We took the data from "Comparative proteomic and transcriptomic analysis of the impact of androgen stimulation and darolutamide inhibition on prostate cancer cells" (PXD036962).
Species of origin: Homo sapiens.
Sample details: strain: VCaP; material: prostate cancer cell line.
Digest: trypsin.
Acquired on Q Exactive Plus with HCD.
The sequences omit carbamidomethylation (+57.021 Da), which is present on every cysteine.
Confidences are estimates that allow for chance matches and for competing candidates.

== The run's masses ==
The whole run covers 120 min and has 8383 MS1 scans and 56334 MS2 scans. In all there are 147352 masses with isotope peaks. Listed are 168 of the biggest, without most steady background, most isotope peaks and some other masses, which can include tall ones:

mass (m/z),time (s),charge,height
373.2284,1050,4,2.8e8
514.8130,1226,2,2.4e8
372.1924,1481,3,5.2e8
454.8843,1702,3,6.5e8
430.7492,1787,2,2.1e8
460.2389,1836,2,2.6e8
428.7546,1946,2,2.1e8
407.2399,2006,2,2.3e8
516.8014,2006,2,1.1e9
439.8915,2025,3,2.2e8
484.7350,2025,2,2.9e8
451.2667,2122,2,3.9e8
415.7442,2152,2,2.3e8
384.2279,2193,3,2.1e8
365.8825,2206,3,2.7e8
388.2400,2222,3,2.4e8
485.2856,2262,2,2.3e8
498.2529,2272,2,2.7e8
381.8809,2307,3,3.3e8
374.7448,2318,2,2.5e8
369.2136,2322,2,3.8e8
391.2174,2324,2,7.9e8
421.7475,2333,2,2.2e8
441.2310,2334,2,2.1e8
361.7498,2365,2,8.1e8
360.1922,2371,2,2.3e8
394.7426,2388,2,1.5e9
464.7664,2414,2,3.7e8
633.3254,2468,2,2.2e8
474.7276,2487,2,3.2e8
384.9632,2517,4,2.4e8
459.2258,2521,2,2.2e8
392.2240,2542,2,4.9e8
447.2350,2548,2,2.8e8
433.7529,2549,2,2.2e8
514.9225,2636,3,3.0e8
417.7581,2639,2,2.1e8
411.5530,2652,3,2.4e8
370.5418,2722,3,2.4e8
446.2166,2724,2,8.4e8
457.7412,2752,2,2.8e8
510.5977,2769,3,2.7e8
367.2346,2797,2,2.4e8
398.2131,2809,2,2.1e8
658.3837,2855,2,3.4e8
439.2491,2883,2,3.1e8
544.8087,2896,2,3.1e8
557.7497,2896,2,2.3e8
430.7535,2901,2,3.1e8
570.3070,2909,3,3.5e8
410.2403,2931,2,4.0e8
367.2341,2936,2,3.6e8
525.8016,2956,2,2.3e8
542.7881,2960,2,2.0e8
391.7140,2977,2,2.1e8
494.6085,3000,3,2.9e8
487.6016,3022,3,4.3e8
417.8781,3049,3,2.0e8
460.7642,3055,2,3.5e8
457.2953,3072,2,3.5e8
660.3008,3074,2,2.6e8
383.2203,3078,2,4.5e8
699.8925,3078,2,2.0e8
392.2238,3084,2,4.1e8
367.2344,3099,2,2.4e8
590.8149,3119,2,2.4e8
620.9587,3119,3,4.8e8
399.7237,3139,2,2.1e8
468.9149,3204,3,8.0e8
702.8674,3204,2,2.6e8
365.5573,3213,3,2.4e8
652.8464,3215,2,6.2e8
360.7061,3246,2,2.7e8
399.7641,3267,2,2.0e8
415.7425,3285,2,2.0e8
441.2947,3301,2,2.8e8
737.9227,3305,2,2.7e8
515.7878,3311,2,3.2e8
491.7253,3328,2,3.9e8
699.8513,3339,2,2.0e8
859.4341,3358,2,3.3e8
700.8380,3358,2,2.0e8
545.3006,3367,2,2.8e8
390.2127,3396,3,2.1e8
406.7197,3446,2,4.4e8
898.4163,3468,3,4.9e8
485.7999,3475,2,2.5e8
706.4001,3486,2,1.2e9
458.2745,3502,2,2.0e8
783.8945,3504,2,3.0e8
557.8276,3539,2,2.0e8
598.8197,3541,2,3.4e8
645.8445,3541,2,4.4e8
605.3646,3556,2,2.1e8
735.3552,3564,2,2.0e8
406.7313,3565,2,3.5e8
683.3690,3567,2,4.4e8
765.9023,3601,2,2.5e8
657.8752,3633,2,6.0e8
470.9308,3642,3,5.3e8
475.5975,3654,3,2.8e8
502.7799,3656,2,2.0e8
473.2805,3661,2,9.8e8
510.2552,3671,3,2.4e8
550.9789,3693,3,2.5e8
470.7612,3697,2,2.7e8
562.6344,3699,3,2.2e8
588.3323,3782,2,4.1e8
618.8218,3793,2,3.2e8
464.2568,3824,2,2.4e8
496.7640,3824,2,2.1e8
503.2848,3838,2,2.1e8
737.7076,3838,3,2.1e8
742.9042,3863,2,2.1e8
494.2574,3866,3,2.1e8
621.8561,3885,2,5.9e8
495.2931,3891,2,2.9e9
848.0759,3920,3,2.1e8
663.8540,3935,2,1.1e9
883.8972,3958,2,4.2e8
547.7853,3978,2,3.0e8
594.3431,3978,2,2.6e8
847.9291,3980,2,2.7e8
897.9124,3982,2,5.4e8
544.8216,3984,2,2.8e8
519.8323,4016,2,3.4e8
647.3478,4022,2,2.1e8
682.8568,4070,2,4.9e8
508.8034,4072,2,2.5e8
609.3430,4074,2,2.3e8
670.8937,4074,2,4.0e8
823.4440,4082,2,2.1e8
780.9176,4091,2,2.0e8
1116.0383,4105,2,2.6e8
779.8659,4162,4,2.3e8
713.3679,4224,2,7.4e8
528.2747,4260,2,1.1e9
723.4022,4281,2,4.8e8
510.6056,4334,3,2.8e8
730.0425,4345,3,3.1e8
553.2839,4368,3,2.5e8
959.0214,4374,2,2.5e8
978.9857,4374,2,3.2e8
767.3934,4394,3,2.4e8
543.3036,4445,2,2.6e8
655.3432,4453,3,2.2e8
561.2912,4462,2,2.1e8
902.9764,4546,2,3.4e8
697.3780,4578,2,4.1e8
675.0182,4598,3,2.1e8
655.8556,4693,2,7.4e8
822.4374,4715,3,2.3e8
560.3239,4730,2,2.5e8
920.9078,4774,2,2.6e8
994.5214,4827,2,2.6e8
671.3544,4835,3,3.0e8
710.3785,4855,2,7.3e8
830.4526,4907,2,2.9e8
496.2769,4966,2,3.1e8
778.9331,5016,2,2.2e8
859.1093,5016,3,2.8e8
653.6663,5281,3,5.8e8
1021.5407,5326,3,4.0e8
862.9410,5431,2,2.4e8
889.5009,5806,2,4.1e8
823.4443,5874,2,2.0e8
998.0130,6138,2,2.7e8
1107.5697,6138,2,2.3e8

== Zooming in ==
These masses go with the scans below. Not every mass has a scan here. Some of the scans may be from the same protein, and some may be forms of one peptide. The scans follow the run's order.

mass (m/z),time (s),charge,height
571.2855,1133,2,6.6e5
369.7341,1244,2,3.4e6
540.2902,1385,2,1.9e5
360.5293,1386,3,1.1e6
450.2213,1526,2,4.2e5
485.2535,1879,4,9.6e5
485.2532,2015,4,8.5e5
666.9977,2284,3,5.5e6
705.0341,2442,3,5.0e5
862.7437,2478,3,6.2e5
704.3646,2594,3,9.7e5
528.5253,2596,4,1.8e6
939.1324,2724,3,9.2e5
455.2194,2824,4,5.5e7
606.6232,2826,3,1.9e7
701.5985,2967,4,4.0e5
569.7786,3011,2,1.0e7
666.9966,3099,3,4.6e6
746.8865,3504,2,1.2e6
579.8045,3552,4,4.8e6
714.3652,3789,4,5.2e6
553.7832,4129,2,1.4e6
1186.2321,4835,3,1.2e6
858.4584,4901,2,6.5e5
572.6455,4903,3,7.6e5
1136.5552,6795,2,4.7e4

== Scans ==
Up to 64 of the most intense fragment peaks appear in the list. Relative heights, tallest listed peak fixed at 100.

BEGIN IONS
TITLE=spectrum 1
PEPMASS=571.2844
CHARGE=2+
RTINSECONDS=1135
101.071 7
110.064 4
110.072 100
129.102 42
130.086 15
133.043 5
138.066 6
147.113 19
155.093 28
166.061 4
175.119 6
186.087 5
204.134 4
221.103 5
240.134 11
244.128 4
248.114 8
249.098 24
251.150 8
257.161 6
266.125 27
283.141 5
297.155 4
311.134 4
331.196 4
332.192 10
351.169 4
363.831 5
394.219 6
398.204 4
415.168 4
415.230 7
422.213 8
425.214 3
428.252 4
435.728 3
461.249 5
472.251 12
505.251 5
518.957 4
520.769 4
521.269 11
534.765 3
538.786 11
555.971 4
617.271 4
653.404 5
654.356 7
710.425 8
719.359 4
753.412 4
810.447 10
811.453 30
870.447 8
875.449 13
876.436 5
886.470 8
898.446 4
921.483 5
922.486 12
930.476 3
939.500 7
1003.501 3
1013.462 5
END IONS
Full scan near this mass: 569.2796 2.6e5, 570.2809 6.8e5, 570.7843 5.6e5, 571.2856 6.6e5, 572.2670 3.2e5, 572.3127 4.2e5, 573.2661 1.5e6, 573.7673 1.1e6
Assignment: KDGVCGPPPSK
Est. probability: 90%
Fragment assignments:
m/z 129.102: y1-18
m/z 147.113: y1
m/z 130.086: y1-17
m/z 283.141: b3-18
m/z 1013.462: y10
m/z 133.043: imm C(cam)
m/z 331.196: y3
m/z 898.446: y9
m/z 617.271: b6
m/z 244.128: b2
m/z 428.252: y4

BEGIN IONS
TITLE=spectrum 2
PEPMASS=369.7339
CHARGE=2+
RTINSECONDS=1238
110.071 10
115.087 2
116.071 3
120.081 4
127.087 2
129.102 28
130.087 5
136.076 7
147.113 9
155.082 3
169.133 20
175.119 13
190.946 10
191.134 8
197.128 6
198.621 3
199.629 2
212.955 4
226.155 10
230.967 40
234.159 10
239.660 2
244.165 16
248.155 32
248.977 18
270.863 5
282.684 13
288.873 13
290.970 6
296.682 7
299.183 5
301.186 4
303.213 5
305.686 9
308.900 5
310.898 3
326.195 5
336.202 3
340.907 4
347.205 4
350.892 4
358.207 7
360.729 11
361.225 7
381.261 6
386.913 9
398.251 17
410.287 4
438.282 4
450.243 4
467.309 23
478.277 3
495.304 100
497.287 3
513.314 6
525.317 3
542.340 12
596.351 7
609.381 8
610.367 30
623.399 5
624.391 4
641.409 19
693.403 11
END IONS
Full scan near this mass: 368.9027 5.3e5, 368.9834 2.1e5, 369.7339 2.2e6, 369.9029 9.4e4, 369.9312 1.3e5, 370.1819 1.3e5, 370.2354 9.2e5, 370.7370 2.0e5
Assignment: RLPAGPK
Est. probability: 75%
Fragment assignments:
m/z 495.304: b5
m/z 248.155: b5^2
m/z 129.102: y1-18
m/z 467.309: a5
m/z 244.165: y2
m/z 360.729: precursor-18^2
m/z 226.155: y2-18
m/z 147.113: y1
m/z 296.682: b6^2
m/z 361.225: precursor-17^2
m/z 130.087: y1-17
m/z 410.287: a4
m/z 438.282: b4
m/z 301.186: y3
m/z 478.277: b5-17

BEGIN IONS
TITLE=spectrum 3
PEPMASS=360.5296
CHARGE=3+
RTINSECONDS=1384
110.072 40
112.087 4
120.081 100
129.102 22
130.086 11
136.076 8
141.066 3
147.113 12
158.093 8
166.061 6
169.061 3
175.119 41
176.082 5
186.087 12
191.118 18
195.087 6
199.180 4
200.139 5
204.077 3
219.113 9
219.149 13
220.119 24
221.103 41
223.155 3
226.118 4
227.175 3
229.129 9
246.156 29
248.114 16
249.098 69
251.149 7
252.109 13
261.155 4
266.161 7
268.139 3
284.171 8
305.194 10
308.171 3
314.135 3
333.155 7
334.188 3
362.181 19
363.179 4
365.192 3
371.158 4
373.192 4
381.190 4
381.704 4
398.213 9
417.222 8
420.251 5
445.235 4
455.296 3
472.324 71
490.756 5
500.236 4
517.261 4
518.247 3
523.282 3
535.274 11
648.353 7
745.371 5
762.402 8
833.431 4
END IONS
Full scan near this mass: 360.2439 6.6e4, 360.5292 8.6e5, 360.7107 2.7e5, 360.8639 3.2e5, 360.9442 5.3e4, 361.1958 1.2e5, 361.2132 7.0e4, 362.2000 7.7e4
Assignment: VFANLHNHK
Est. probability: 99%
Fragment assignments:
m/z 120.081: imm F
m/z 110.072: imm H
m/z 129.102: y1-18
m/z 219.149: a2
m/z 147.113: y1
m/z 535.274: y4
m/z 130.086: y1-17
m/z 398.213: y3
m/z 417.222: y7^2
m/z 284.171: y2
m/z 762.402: y6
m/z 333.155: int(FAN)
m/z 648.353: y5
m/z 266.161: y2-18
m/z 745.371: y6-17
m/z 490.756: y8^2
m/z 833.431: y7
m/z 517.261: y4-18
m/z 381.190: y3-17
m/z 381.704: y6^2
m/z 373.192: y6-17^2
m/z 518.247: y4-17
m/z 268.139: y4^2
m/z 365.192: int(NLH)

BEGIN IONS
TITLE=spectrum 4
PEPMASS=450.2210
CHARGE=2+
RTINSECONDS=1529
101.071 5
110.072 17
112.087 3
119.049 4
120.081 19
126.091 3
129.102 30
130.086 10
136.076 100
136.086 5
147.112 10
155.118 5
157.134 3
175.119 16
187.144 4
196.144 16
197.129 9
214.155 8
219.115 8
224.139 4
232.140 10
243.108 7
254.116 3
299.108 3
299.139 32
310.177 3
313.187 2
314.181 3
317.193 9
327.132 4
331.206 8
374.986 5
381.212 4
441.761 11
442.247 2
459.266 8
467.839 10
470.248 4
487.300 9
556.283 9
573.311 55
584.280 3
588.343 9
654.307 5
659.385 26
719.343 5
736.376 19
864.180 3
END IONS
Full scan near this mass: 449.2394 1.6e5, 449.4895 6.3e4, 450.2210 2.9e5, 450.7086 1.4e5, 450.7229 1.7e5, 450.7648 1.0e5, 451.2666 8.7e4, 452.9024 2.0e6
Assignment: YYNQVGR
Est. probability: 99%
Fragment assignments:
m/z 136.076: imm Y
m/z 573.311: y5
m/z 299.139: a2
m/z 736.376: y6
m/z 175.119: y1
m/z 232.140: y2
m/z 556.283: y5-17
m/z 459.266: y4
m/z 331.206: y3
m/z 243.108: int(NQ)
m/z 101.071: imm Q
m/z 719.343: y6-17
m/z 327.132: b2
m/z 314.181: y3-17
m/z 112.087: imm R-17
m/z 442.247: y4-17

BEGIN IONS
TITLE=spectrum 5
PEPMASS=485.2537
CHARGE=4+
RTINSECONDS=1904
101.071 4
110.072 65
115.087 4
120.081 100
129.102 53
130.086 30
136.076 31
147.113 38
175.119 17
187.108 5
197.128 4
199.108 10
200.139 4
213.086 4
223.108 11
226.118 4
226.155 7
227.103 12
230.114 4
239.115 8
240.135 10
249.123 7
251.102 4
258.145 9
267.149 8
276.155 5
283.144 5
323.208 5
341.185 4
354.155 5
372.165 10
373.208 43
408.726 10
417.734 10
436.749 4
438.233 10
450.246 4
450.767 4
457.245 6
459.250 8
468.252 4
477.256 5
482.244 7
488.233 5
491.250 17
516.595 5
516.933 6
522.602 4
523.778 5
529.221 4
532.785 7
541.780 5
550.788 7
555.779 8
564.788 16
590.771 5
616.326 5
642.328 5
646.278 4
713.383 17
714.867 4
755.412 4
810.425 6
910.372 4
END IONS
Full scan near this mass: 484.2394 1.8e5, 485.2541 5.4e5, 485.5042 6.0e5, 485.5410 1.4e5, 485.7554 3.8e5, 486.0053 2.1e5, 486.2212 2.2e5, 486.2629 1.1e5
Assignment: HTQIRPTM[+15.9949]FPPKDPEK
Est. probability: 99%
Fragment assignments:
m/z 120.081: imm F
m/z 110.072: imm H
m/z 129.102: y1-18
m/z 373.208: y3
m/z 147.113: y1
m/z 130.086: y1-17
m/z 491.250: b8^2
m/z 713.383: y6
m/z 564.788: b9^2
m/z 227.103: int(PE)
m/z 199.108: int(PT)
m/z 408.726: b7-18^2
m/z 417.734: b7^2
m/z 438.233: int(PPKD)
m/z 258.145: y2-18
m/z 555.779: b9-18^2
m/z 239.115: b2
m/z 482.244: b8-18^2
m/z 226.155: int(PK)
m/z 810.425: y7
m/z 488.233: y4
m/z 323.208: int(PPK)
m/z 616.326: y5
m/z 187.108: y3^2
m/z 276.155: y2
m/z 522.602: b13^3
m/z 341.185: int(PKD)
m/z 213.086: int(DP)
m/z 101.071: imm Q
m/z 230.114: int(TQ)

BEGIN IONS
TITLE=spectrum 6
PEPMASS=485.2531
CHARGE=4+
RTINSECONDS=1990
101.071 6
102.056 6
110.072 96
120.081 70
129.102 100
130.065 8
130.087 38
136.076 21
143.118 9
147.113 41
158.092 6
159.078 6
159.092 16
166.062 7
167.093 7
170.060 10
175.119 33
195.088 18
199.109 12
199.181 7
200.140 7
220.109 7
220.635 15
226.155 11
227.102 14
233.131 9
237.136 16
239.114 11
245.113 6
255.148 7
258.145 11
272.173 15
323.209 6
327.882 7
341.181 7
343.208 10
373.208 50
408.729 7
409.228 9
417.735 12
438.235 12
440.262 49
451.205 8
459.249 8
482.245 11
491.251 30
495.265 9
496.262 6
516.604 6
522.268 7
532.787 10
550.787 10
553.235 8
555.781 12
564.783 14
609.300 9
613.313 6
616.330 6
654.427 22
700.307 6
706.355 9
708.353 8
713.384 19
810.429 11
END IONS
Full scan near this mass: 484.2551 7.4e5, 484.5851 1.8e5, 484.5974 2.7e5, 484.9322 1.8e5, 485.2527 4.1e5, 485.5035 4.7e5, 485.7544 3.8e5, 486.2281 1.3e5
Same precursor as scan 5. Recurring here: scan 5's b7^2, b8^2, b9^2, y1, y3, y5, y6 and y7.
Assignment: HTQIRPTM[+15.9949]FPPKDPEK
Est. probability: 99%
Fragment assignments:
m/z 129.102: y1-18
m/z 110.072: imm H
m/z 120.081: imm F
m/z 373.208: y3
m/z 147.113: y1
m/z 130.087: y1-17
m/z 491.251: b8^2
m/z 713.384: y6
m/z 227.102: int(PE)
m/z 564.783: b9^2
m/z 199.109: int(PT)
m/z 555.781: b9-18^2
m/z 417.735: b7^2
m/z 438.235: int(PPKD)
m/z 258.145: y2-18
m/z 239.114: b2
m/z 226.155: int(PK)
m/z 482.245: b8-18^2
m/z 810.429: y7
m/z 408.729: b7-18^2
m/z 341.181: int(PKD)
m/z 102.056: imm E
m/z 323.209: int(PPK)
m/z 101.071: imm Q
m/z 613.313: b10^2
m/z 616.330: y5

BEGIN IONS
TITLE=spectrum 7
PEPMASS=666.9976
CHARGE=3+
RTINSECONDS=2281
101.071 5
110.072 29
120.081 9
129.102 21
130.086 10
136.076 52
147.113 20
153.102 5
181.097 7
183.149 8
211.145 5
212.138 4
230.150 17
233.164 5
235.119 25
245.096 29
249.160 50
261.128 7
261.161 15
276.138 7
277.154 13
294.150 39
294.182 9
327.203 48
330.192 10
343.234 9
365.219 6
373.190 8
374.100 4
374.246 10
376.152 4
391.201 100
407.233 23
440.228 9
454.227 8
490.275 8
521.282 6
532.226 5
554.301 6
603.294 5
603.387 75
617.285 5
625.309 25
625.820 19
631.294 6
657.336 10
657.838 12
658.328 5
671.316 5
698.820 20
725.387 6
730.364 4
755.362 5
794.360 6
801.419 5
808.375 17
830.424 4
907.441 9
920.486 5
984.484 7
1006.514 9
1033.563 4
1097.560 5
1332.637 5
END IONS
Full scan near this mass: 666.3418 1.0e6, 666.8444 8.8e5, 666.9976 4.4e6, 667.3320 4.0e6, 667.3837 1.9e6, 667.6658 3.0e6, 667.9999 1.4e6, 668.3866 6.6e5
Assignment: LYEQHHVVQDM[+15.9949]LVPM[+15.9949]K
Est. probability: 99%
Fragment assignments:
m/z 391.201: y3
m/z 136.076: imm Y
m/z 249.160: a2
m/z 327.203: y3-64
m/z 294.150: y2
m/z 245.096: int(PM[+15.9949])
m/z 110.072: imm H
m/z 625.309: b10^2
m/z 129.102: y1-18
m/z 698.820: b11^2
m/z 147.113: y1
m/z 808.375: b6
m/z 230.150: y2-64
m/z 277.154: b2
m/z 130.086: y1-17
m/z 1006.514: b8
m/z 907.441: b7
m/z 454.227: b7^2
m/z 373.190: y3-18
m/z 490.275: y4
m/z 261.128: int(M[+15.9949]L)
m/z 276.138: y2-18
m/z 671.316: b5
m/z 755.362: b12^2
m/z 101.071: imm Q
m/z 532.226: int(EQHH)
m/z 1332.637: b11-64
m/z 801.419: y7-64
m/z 376.152: int(DM[+15.9949]L)

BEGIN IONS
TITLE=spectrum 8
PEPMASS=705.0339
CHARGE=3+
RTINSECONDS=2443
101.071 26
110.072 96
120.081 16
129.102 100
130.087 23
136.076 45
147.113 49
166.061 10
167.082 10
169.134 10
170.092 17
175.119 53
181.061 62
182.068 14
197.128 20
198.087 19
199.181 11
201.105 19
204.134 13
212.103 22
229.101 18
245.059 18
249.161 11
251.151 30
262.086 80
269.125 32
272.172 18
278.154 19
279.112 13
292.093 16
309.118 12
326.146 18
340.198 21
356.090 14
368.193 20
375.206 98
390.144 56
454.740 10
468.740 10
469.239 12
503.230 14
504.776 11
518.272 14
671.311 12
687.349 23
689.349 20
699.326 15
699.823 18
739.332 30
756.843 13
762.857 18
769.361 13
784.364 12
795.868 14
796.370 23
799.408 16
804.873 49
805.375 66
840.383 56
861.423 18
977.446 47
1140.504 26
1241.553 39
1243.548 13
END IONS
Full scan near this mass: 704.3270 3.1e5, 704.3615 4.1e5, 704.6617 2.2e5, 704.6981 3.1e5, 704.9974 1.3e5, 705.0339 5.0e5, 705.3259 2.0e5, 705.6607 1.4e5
Assignment: KLYEQHHVVQDM[+15.9949]LVPMK picked at isotope +2
Est. probability: 99%
Fragment assignments:
m/z 129.102: y1-18
m/z 375.206: y3
m/z 110.072: imm H
m/z 147.113: y1
m/z 136.076: imm Y
m/z 101.071: imm Q
m/z 130.087: y1-17
m/z 689.349: b11^2
m/z 278.154: y2
m/z 799.408: b6
m/z 518.272: b8^2
m/z 469.239: b7^2 13C
m/z 468.740: b7^2

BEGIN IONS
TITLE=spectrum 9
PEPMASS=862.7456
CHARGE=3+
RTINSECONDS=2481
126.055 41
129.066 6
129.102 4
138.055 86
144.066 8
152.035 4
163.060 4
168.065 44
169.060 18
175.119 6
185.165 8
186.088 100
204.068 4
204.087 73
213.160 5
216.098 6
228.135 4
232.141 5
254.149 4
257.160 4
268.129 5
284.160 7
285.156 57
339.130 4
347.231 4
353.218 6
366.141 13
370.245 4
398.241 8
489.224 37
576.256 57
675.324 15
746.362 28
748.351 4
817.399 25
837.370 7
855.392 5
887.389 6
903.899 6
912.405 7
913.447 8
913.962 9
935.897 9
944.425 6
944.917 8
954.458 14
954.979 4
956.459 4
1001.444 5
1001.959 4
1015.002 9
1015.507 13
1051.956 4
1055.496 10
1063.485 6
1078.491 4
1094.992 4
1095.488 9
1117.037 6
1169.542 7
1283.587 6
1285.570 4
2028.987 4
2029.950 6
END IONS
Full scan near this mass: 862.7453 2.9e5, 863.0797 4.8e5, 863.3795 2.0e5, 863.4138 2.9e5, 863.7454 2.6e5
Assignment: GQVLSTINTNQM[+15.9949]NNTHAAVSPCGR
Est. probability: 99%
Fragment assignments:
m/z 186.088: b2
m/z 285.156: b3
m/z 576.256: y5
m/z 489.224: y4
m/z 746.362: y7
m/z 817.399: y8
m/z 169.060: b2-17
m/z 675.324: y6
m/z 954.458: y9
m/z 1055.496: y10
m/z 935.897: y17-17^2
m/z 1095.488: y20^2 13C
m/z 185.165: int(VL-28)
m/z 398.241: b4
m/z 1169.542: y11
m/z 284.160: int(VSP)
m/z 944.425: y17^2
m/z 175.119: y1
m/z 1283.587: y12
m/z 216.098: int(NT)
m/z 887.389: y16^2
m/z 232.141: y2
m/z 268.129: b3-17
m/z 213.160: int(VL)
m/z 855.392: y16-64^2
m/z 257.160: a3
m/z 1094.992: y20^2
m/z 228.135: int(QV)
m/z 956.459: b18^2
m/z 370.245: a4

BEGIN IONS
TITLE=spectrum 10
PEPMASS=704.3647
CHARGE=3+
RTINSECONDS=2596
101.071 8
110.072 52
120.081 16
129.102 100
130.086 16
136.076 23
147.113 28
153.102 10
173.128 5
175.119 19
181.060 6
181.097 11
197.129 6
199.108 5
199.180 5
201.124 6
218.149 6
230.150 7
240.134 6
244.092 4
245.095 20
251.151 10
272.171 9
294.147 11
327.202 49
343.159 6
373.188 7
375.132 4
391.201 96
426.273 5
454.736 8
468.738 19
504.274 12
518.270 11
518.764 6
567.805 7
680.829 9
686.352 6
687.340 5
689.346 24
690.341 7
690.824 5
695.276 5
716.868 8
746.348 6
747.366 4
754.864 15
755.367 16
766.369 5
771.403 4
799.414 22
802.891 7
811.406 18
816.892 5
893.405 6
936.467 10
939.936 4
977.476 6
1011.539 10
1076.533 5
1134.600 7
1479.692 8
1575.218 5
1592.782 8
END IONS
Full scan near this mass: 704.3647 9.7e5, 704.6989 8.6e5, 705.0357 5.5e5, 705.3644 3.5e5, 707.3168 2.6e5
Against scan 7, this peptide measures about 112.10 Da heavier. Shared peaks include that scan's y1, y2 and y3. Shifted by that mass, divided by the ion's charge: scan 7's b11^2 to 754.864 (b12^2 here), b12^2 to 811.406 (b13^2 here).
Assignment: KLYEQHHVVQDMLVPM[+15.9949]K
Est. probability: 99%
Fragment assignments:
m/z 129.102: y1-18
m/z 391.201: y3
m/z 110.072: imm H
m/z 327.202: y3-64
m/z 147.113: y1
m/z 689.346: b11^2
m/z 136.076: imm Y
m/z 799.414: b6
m/z 245.095: int(PM[+15.9949])
m/z 468.738: b7^2
m/z 811.406: b13^2
m/z 130.086: y1-17
m/z 755.367: b12^2 13C
m/z 754.864: b12^2
m/z 294.147: y2
m/z 518.270: b8^2
m/z 936.467: b7
m/z 680.829: b11-17^2
m/z 101.071: imm Q
m/z 1134.600: b9
m/z 230.150: y2-64
m/z 373.188: y3-18
m/z 567.805: b9^2
m/z 802.891: b13-17^2
m/z 343.159: int(VQD)
m/z 197.129: int(VP)
m/z 977.476: y8
m/z 746.348: b12-17^2
m/z 1076.533: y9
m/z 426.273: y4-64
m/z 244.092: int(QD)
m/z 375.132: int(QDM)

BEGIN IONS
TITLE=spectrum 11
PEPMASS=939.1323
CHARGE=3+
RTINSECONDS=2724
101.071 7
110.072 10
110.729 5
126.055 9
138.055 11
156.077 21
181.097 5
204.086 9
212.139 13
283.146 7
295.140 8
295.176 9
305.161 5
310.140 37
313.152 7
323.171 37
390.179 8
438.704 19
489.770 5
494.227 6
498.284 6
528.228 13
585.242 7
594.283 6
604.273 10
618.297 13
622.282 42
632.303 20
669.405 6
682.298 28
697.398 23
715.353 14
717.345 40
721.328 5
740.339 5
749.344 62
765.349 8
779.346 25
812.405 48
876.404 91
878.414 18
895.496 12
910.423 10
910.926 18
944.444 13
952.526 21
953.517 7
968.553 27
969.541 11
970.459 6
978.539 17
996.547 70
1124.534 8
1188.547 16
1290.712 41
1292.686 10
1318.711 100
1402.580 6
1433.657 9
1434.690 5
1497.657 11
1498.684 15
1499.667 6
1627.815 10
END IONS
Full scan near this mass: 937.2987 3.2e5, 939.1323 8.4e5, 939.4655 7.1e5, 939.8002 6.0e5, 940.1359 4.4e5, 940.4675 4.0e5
Assignment: RATLGPTPTTPPQPPDPSQPPPGPM[+15.9949]QH
Est. probability: 90%
Fragment assignments:
m/z 1318.711: b13
m/z 876.404: y8
m/z 996.547: b10
m/z 749.344: y14^2
m/z 812.405: y8-64
m/z 622.282: int(PPDPSQ)
m/z 1290.712: a13
m/z 717.345: y14-64^2
m/z 310.140: int(PPD)
m/z 323.171: int(PPQ)
m/z 682.298: y6
m/z 968.553: a10
m/z 779.346: y7
m/z 697.398: b7
m/z 156.077: y1
m/z 632.303: int(PPQPPD)
m/z 438.704: y8^2
m/z 910.926: y17^2 13C
m/z 978.539: b10-18
m/z 1188.547: y11
m/z 715.353: y7-64
m/z 528.228: y4
m/z 618.297: y6-64
m/z 895.496: b9
m/z 910.423: y17^2
m/z 110.072: imm H
m/z 390.179: y7^2
m/z 295.140: int(PSQ-18)
m/z 313.152: int(PSQ)
m/z 101.071: imm Q
m/z 585.242: y5
m/z 494.227: y9-17^2
m/z 669.405: a7
m/z 489.770: b10-18^2
m/z 740.339: y14-18^2

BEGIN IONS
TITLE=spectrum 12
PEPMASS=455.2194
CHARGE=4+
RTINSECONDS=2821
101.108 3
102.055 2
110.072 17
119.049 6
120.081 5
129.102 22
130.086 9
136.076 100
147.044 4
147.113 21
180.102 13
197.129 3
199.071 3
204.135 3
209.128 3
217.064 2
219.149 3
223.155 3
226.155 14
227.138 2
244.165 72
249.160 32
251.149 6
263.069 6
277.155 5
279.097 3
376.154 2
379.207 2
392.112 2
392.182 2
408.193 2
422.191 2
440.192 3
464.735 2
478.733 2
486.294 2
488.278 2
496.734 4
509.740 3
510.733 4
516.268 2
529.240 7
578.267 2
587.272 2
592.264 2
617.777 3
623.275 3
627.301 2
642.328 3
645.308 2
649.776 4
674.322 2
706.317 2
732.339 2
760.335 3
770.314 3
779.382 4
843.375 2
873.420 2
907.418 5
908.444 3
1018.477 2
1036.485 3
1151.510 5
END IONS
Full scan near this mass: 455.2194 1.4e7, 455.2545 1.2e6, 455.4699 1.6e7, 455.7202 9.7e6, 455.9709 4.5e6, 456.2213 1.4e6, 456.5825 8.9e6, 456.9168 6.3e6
Assignment: YLM[+15.9949]DEGAHLHIYDPK
Est. probability: 90%
Fragment assignments:
m/z 136.076: imm Y
m/z 244.165: y2
m/z 249.160: a2
m/z 129.102: y1-18
m/z 147.113: y1
m/z 110.072: imm H
m/z 226.155: y2-18
m/z 180.102: y3^2
m/z 130.086: y1-17
m/z 529.240: int(HIYD)
m/z 251.149: int(HL)
m/z 263.069: int(M[+15.9949]D)
m/z 277.155: b2
m/z 223.155: int(HL-28)
m/z 101.108: imm K
m/z 279.097: int(YD)
m/z 392.182: int(IYD)
m/z 592.264: b10^2
m/z 102.055: imm E
m/z 227.138: y2-17
m/z 376.154: int(LM[+15.9949]D)
m/z 392.112: int(M[+15.9949]DE)
m/z 379.207: int(GAHL)

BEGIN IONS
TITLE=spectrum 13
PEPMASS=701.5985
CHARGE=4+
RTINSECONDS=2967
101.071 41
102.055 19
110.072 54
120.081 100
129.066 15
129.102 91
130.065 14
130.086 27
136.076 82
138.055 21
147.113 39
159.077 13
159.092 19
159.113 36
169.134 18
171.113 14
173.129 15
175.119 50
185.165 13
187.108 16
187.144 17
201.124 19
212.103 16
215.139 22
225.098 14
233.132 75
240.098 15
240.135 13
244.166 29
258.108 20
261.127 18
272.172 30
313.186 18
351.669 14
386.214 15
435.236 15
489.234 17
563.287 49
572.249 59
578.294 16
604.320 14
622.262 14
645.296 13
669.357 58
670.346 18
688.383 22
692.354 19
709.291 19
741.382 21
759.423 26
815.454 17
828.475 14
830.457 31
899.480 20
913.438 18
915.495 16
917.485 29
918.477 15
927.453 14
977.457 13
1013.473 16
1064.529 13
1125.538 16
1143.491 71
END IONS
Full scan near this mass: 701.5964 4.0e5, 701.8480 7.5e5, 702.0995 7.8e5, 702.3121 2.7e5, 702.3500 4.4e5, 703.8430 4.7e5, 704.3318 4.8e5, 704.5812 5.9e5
Assignment: SVISHSVTSDM[+15.9949]QTIEQESPIM[+15.9949]AKPR
Est. probability: 90%
Fragment assignments:
m/z 110.072: imm H
m/z 175.119: y1
m/z 101.071: imm Q
m/z 159.113: a2
m/z 272.172: y2
m/z 102.055: imm E
m/z 187.108: b2
m/z 578.294: y10-17^2
m/z 828.475: y7

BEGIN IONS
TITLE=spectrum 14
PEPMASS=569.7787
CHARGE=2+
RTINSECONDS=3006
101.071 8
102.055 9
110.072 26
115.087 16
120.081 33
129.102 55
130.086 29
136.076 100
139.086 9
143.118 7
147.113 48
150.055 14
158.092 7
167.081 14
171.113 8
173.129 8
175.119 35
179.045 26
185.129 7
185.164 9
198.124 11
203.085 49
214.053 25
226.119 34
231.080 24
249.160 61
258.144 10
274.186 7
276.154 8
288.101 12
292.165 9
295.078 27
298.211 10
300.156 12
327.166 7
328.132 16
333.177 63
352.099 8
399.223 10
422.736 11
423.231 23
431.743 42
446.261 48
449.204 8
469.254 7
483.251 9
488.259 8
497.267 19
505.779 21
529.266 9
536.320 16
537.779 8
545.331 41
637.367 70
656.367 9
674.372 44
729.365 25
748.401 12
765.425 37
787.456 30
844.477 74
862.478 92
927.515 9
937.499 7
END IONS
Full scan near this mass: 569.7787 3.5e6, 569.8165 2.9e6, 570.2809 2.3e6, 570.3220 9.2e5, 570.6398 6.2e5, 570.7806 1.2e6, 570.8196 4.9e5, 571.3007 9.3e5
Assignment: M[+15.9949]M[+15.9949]GLEVLGEK
Est. probability: 99%
Fragment assignments:
m/z 844.477: y8
m/z 333.177: y3
m/z 129.102: y1-18
m/z 446.261: y4
m/z 147.113: y1
m/z 674.372: y6
m/z 545.331: y5
m/z 787.456: y7
m/z 130.086: y1-17
m/z 295.078: b2
m/z 231.080: b2-64
m/z 300.156: int(GLE)
m/z 288.101: b3-64
m/z 258.144: y2-18
m/z 399.223: int(GLEV)
m/z 927.515: y9-64
m/z 102.055: imm E
m/z 656.367: y6-18
m/z 276.154: y2
m/z 352.099: b3
m/z 537.779: precursor-64^2
Likely also present: YLPQTYVVR (2+), giving y1 175.119, y2 274.186, y4 536.320, y5 637.367, y6 765.425, y7 862.478

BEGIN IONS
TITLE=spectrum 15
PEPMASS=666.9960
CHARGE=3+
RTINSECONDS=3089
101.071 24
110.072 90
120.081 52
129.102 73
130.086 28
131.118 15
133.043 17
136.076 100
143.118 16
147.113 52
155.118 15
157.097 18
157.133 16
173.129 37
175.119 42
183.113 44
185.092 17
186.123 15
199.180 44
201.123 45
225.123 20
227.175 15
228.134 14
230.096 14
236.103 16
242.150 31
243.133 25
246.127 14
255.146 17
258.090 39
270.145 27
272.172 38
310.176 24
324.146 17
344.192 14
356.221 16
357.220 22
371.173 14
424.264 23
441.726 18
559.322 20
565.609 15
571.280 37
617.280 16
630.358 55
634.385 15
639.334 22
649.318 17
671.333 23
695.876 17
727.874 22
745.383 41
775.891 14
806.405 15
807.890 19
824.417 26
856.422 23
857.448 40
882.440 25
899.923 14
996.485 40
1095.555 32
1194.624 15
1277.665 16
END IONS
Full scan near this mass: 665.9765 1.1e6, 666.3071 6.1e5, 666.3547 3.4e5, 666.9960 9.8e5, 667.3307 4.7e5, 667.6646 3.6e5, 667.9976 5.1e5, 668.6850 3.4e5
Assignment: LSSPCIM[+15.9949]VVNHDASSIPR
Est. probability: 99%
Fragment assignments:
m/z 110.072: imm H
m/z 630.358: y6
m/z 201.123: b2
m/z 183.113: b2-18
m/z 175.119: y1
m/z 745.383: y7
m/z 996.485: y9
m/z 272.172: y2
m/z 173.129: a2
m/z 571.280: y15^3
m/z 1095.555: y10
m/z 270.145: b3-18
m/z 824.417: y15-64^2
m/z 882.440: y8
m/z 671.333: y12^2
m/z 856.422: y15^2
m/z 727.874: y13^2
m/z 639.334: y12-64^2
m/z 559.322: y5
m/z 807.890: y14^2
m/z 441.726: y8^2
m/z 255.146: y2-17
m/z 695.876: y13-64^2
m/z 133.043: imm C(cam)
m/z 1277.665: y12-64
m/z 617.280: int(PCIM[+15.9949]V)
m/z 1194.624: y11
m/z 775.891: y14-64^2
m/z 371.173: int(PCI)
m/z 228.134: y4-17^2

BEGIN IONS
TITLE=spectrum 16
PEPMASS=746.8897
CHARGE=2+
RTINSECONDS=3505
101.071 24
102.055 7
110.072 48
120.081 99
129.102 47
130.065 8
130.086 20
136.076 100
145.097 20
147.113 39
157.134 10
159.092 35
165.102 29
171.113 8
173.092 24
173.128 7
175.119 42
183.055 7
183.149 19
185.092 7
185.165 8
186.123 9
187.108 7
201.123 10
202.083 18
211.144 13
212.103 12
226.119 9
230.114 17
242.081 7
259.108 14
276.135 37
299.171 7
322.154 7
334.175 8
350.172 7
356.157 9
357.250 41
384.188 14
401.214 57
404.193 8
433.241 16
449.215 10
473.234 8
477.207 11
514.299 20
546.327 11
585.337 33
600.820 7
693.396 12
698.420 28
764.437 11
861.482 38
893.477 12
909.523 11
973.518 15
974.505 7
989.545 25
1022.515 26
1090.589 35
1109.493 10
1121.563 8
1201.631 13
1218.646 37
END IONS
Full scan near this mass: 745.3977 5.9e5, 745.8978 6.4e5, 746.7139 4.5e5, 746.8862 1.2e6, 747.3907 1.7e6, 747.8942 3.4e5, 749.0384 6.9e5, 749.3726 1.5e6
Assignment: LGYWNQQM[+15.9949]VPIK
Est. probability: 90%
Fragment assignments:
m/z 136.076: imm Y
m/z 129.102: y1-18
m/z 357.250: y3
m/z 147.113: y1
m/z 159.092: imm W
m/z 101.071: imm Q
m/z 130.086: y1-17
m/z 973.518: y8
m/z 171.113: b2
m/z 334.175: b3

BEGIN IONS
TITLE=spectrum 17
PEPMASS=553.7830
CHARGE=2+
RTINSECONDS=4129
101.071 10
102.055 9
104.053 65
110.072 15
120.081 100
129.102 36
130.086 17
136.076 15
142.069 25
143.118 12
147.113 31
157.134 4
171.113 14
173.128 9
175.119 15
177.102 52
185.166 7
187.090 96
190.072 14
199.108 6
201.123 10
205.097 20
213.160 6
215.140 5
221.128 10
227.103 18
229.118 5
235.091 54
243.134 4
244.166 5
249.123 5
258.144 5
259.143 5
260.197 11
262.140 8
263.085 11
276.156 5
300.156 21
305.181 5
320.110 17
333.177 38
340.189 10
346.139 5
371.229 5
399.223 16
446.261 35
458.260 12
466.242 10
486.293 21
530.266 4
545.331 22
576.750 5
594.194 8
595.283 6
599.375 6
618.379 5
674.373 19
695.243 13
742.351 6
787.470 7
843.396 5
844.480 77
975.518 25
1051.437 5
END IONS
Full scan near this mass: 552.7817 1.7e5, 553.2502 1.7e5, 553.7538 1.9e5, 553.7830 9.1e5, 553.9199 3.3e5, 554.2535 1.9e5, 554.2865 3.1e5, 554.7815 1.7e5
Relative to scan 14, the neutral mass is about 31.99 Da lighter. Recurring here: scan 14's y1, y2, y3, y4, y5, y6 and y8. Moved by the same mass: that scan's b2 to 263.085, b3 to 320.110.
Assignment: MMGLEVLGEK
Est. probability: 99%
Fragment assignments:
m/z 844.480: y8
m/z 104.053: imm M
m/z 235.091: a2
m/z 333.177: y3
m/z 129.102: y1-18
m/z 446.261: y4
m/z 147.113: y1
m/z 975.518: y9
m/z 545.331: y5
m/z 300.156: int(GLE)
m/z 674.373: y6
m/z 130.086: y1-17
m/z 320.110: b3
m/z 399.223: int(GLEV)
m/z 263.085: b2
m/z 102.055: imm E
m/z 276.156: y2
m/z 258.144: y2-18

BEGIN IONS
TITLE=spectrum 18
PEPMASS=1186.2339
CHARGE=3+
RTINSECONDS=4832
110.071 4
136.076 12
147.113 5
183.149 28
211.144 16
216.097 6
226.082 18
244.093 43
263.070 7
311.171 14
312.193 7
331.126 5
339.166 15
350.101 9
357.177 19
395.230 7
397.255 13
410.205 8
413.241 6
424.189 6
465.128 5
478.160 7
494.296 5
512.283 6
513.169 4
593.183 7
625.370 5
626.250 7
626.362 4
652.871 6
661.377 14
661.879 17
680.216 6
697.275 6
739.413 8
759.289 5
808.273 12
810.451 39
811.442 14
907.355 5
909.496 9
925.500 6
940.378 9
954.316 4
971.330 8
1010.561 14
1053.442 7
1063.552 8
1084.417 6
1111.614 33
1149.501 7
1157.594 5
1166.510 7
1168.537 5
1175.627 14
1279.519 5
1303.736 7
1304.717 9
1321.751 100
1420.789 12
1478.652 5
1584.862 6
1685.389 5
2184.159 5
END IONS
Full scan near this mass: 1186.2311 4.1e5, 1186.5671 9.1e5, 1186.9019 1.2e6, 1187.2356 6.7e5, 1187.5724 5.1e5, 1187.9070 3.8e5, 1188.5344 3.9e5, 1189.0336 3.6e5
Assignment: ENLASDM[+15.9949]YLISQM[+15.9949]DSDQYVPITTVANLDHIK
Est. probability: 90%
Fragment assignments:
m/z 1321.751: y12
m/z 244.093: b2
m/z 810.451: y7
m/z 1111.614: y10
m/z 183.149: int(PI-28)
m/z 357.177: b3
m/z 226.082: b2-18
m/z 661.879: y12^2 13C
m/z 211.144: int(PI)
m/z 339.166: b3-18
m/z 1010.561: y9
m/z 661.377: y12^2
m/z 397.255: y3
m/z 136.076: imm Y
m/z 350.101: int(SDM[+15.9949])
m/z 940.378: b8
m/z 1304.717: y12-17
m/z 739.413: y6
m/z 410.205: b4-18
m/z 1303.736: y12-18
m/z 478.160: int(SQM[+15.9949]D)
m/z 263.070: int(DM[+15.9949])
m/z 1053.442: b9
m/z 1149.501: b10-17
m/z 312.193: int(PIT)
m/z 216.097: a2
m/z 424.189: int(M[+15.9949]YL)
m/z 413.241: int(PITT)
m/z 512.283: y4
m/z 652.871: y12-17^2
m/z 625.370: y5
m/z 465.128: int(M[+15.9949]DSD)
m/z 147.113: y1
m/z 331.126: int(SDQ)
m/z 759.289: b7-18
m/z 513.169: int(SDM[+15.9949]Y)
m/z 110.071: imm H

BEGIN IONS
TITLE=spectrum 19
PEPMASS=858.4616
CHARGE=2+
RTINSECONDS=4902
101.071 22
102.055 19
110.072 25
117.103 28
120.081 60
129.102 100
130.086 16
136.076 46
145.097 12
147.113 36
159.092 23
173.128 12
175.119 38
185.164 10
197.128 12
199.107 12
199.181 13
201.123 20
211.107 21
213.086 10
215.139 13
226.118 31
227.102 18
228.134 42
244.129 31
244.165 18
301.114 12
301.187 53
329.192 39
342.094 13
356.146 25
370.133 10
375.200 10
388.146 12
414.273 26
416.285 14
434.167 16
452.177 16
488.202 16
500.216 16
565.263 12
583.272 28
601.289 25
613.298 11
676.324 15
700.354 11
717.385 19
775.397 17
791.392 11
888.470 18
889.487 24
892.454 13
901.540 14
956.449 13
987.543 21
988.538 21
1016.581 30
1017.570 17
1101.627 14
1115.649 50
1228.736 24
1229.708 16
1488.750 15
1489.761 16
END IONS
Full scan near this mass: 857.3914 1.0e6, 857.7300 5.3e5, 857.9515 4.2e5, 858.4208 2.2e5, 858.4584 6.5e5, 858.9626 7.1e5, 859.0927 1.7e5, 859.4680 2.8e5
Assignment: EDDKIVDLNFLIGPK
Est. probability: 99%
Fragment assignments:
m/z 129.102: y1-18
m/z 120.081: imm F
m/z 301.187: y3
m/z 1115.649: y10
m/z 147.113: y1
m/z 1016.581: y9
m/z 583.272: b5-18
m/z 414.273: y4
m/z 601.289: b5
m/z 1228.736: y11
m/z 102.055: a1
m/z 244.165: y2
m/z 130.086: y1-17
m/z 488.202: b4
m/z 901.540: y8
m/z 342.094: b3-18
m/z 700.354: b6

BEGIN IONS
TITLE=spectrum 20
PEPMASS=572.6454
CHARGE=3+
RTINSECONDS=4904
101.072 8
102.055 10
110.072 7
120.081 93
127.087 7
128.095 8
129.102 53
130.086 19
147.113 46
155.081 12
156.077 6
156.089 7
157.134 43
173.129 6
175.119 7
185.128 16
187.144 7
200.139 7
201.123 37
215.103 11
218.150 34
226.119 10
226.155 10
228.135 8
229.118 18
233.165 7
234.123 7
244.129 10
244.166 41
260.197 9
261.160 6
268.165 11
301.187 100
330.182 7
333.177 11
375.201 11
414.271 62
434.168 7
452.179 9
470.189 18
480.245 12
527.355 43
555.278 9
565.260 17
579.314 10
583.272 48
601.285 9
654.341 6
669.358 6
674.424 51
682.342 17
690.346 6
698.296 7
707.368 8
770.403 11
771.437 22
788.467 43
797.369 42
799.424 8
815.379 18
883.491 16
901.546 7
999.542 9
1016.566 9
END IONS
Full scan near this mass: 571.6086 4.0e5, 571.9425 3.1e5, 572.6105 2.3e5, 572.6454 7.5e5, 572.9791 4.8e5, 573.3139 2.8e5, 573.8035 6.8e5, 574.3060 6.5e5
The same neutral mass as scan 19, at another charge and at about the same time. Shared peaks include that scan's b5, y1, y2, y3, y4 and y8.
Assignment: EDDKIVDLNFLIGPK
Est. probability: 99%
Fragment assignments:
m/z 301.187: y3
m/z 120.081: imm F
m/z 414.271: y4
m/z 129.102: y1-18
m/z 674.424: y6
m/z 583.272: b5-18
m/z 147.113: y1
m/z 527.355: y5
m/z 788.467: y7
m/z 797.369: b7-18
m/z 244.166: y2
m/z 201.123: int(DL-28)
m/z 771.437: y7-17
m/z 130.086: y1-17
m/z 229.118: int(DL)
m/z 815.379: b7
m/z 470.189: b4-18
m/z 682.342: b6-18
m/z 155.081: int(GP)
m/z 375.201: int(LNF)
m/z 268.165: int(IGP)
m/z 215.103: int(VD)
m/z 102.055: a1
m/z 226.155: y2-18
m/z 244.129: int(DK)
m/z 601.285: b5
m/z 999.542: y9-17
m/z 228.135: int(LN)
m/z 233.165: int(FL-28)
m/z 127.087: int(GP-28)
m/z 200.139: int(LN-28)
m/z 901.546: y8
m/z 261.160: int(FL)

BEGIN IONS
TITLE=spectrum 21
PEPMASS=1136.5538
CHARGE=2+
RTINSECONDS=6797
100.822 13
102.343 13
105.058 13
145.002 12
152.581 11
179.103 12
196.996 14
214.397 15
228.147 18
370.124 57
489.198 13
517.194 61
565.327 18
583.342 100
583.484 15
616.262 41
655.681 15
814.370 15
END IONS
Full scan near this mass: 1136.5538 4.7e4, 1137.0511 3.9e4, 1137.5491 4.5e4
Assignment: [+27.9949]-EDPFVFIPEDDPLFPPIEK
Est. probability: 40%
Fragment assignments:
m/z 583.342: y5
m/z 517.194: b4
m/z 370.124: b3
m/z 616.262: b5
m/z 565.327: y5-18
m/z 489.198: a4

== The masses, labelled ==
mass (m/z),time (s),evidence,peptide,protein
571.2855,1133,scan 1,KDGVCGPPPSK,NSUN2
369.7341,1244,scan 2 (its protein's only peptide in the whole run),RLPAGPK (uncertain),"KIR2DL1 (or a close relative), if the peptide is right (rests on one peptide)"
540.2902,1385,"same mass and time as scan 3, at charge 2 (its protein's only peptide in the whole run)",VFANLHNHK,ZNF718 (rests on one peptide)
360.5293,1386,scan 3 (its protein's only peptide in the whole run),VFANLHNHK,ZNF718 (rests on one peptide)
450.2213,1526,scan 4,YYNQVGR,FECH
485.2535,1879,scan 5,HTQIRPTM[+15.9949]FPPKDPEK,NSUN2
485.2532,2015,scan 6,HTQIRPTM[+15.9949]FPPKDPEK,NSUN2
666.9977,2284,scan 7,LYEQHHVVQDM[+15.9949]LVPM[+15.9949]K,DHCR24
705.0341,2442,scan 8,KLYEQHHVVQDM[+15.9949]LVPMK picked at isotope +2,DHCR24
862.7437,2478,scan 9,GQVLSTINTNQM[+15.9949]NNTHAAVSPCGR,TBL2
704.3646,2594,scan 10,KLYEQHHVVQDMLVPM[+15.9949]K,DHCR24
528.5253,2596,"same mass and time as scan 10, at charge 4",KLYEQHHVVQDMLVPM[+15.9949]K,DHCR24
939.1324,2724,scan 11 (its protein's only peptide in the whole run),RATLGPTPTTPPQPPDPSQPPPGPM[+15.9949]QH,PPP1R11 (rests on one peptide)
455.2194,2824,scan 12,YLM[+15.9949]DEGAHLHIYDPK,UGDH
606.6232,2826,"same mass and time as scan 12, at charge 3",YLM[+15.9949]DEGAHLHIYDPK,UGDH
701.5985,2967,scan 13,SVISHSVTSDM[+15.9949]QTIEQESPIM[+15.9949]AKPR,ARFGAP3
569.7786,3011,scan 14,M[+15.9949]M[+15.9949]GLEVLGEK,NSUN2
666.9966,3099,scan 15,LSSPCIM[+15.9949]VVNHDASSIPR,NSUN2
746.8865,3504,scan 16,LGYWNQQM[+15.9949]VPIK,SUPT5H
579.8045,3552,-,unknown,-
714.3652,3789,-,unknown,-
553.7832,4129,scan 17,MMGLEVLGEK,NSUN2
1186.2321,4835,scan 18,ENLASDM[+15.9949]YLISQM[+15.9949]DSDQYVPITTVANLDHIK,LARP4B
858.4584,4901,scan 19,EDDKIVDLNFLIGPK,ERCC3
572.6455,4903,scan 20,EDDKIVDLNFLIGPK,ERCC3
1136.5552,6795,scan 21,[+27.9949]-EDPFVFIPEDDPLFPPIEK (only a guess),"NSUN2, if the peptide is right"

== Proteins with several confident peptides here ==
- Scans 1, 5, 6, 14, 15 and 17: 4 peptides of RNA cytosine C(5)-methyltransferase NSUN2 (NSUN2, Q08J23). These scans cover residues 231-248, 385-400, 498-508 and 701-710 of its 767 residues. Scan 21 may belong here too.
- Scans 7, 8 and 10: 2 peptides of Delta(24)-sterol reductase (DHCR24, Q15392). These scans cover residues 376-392 of its 516 residues.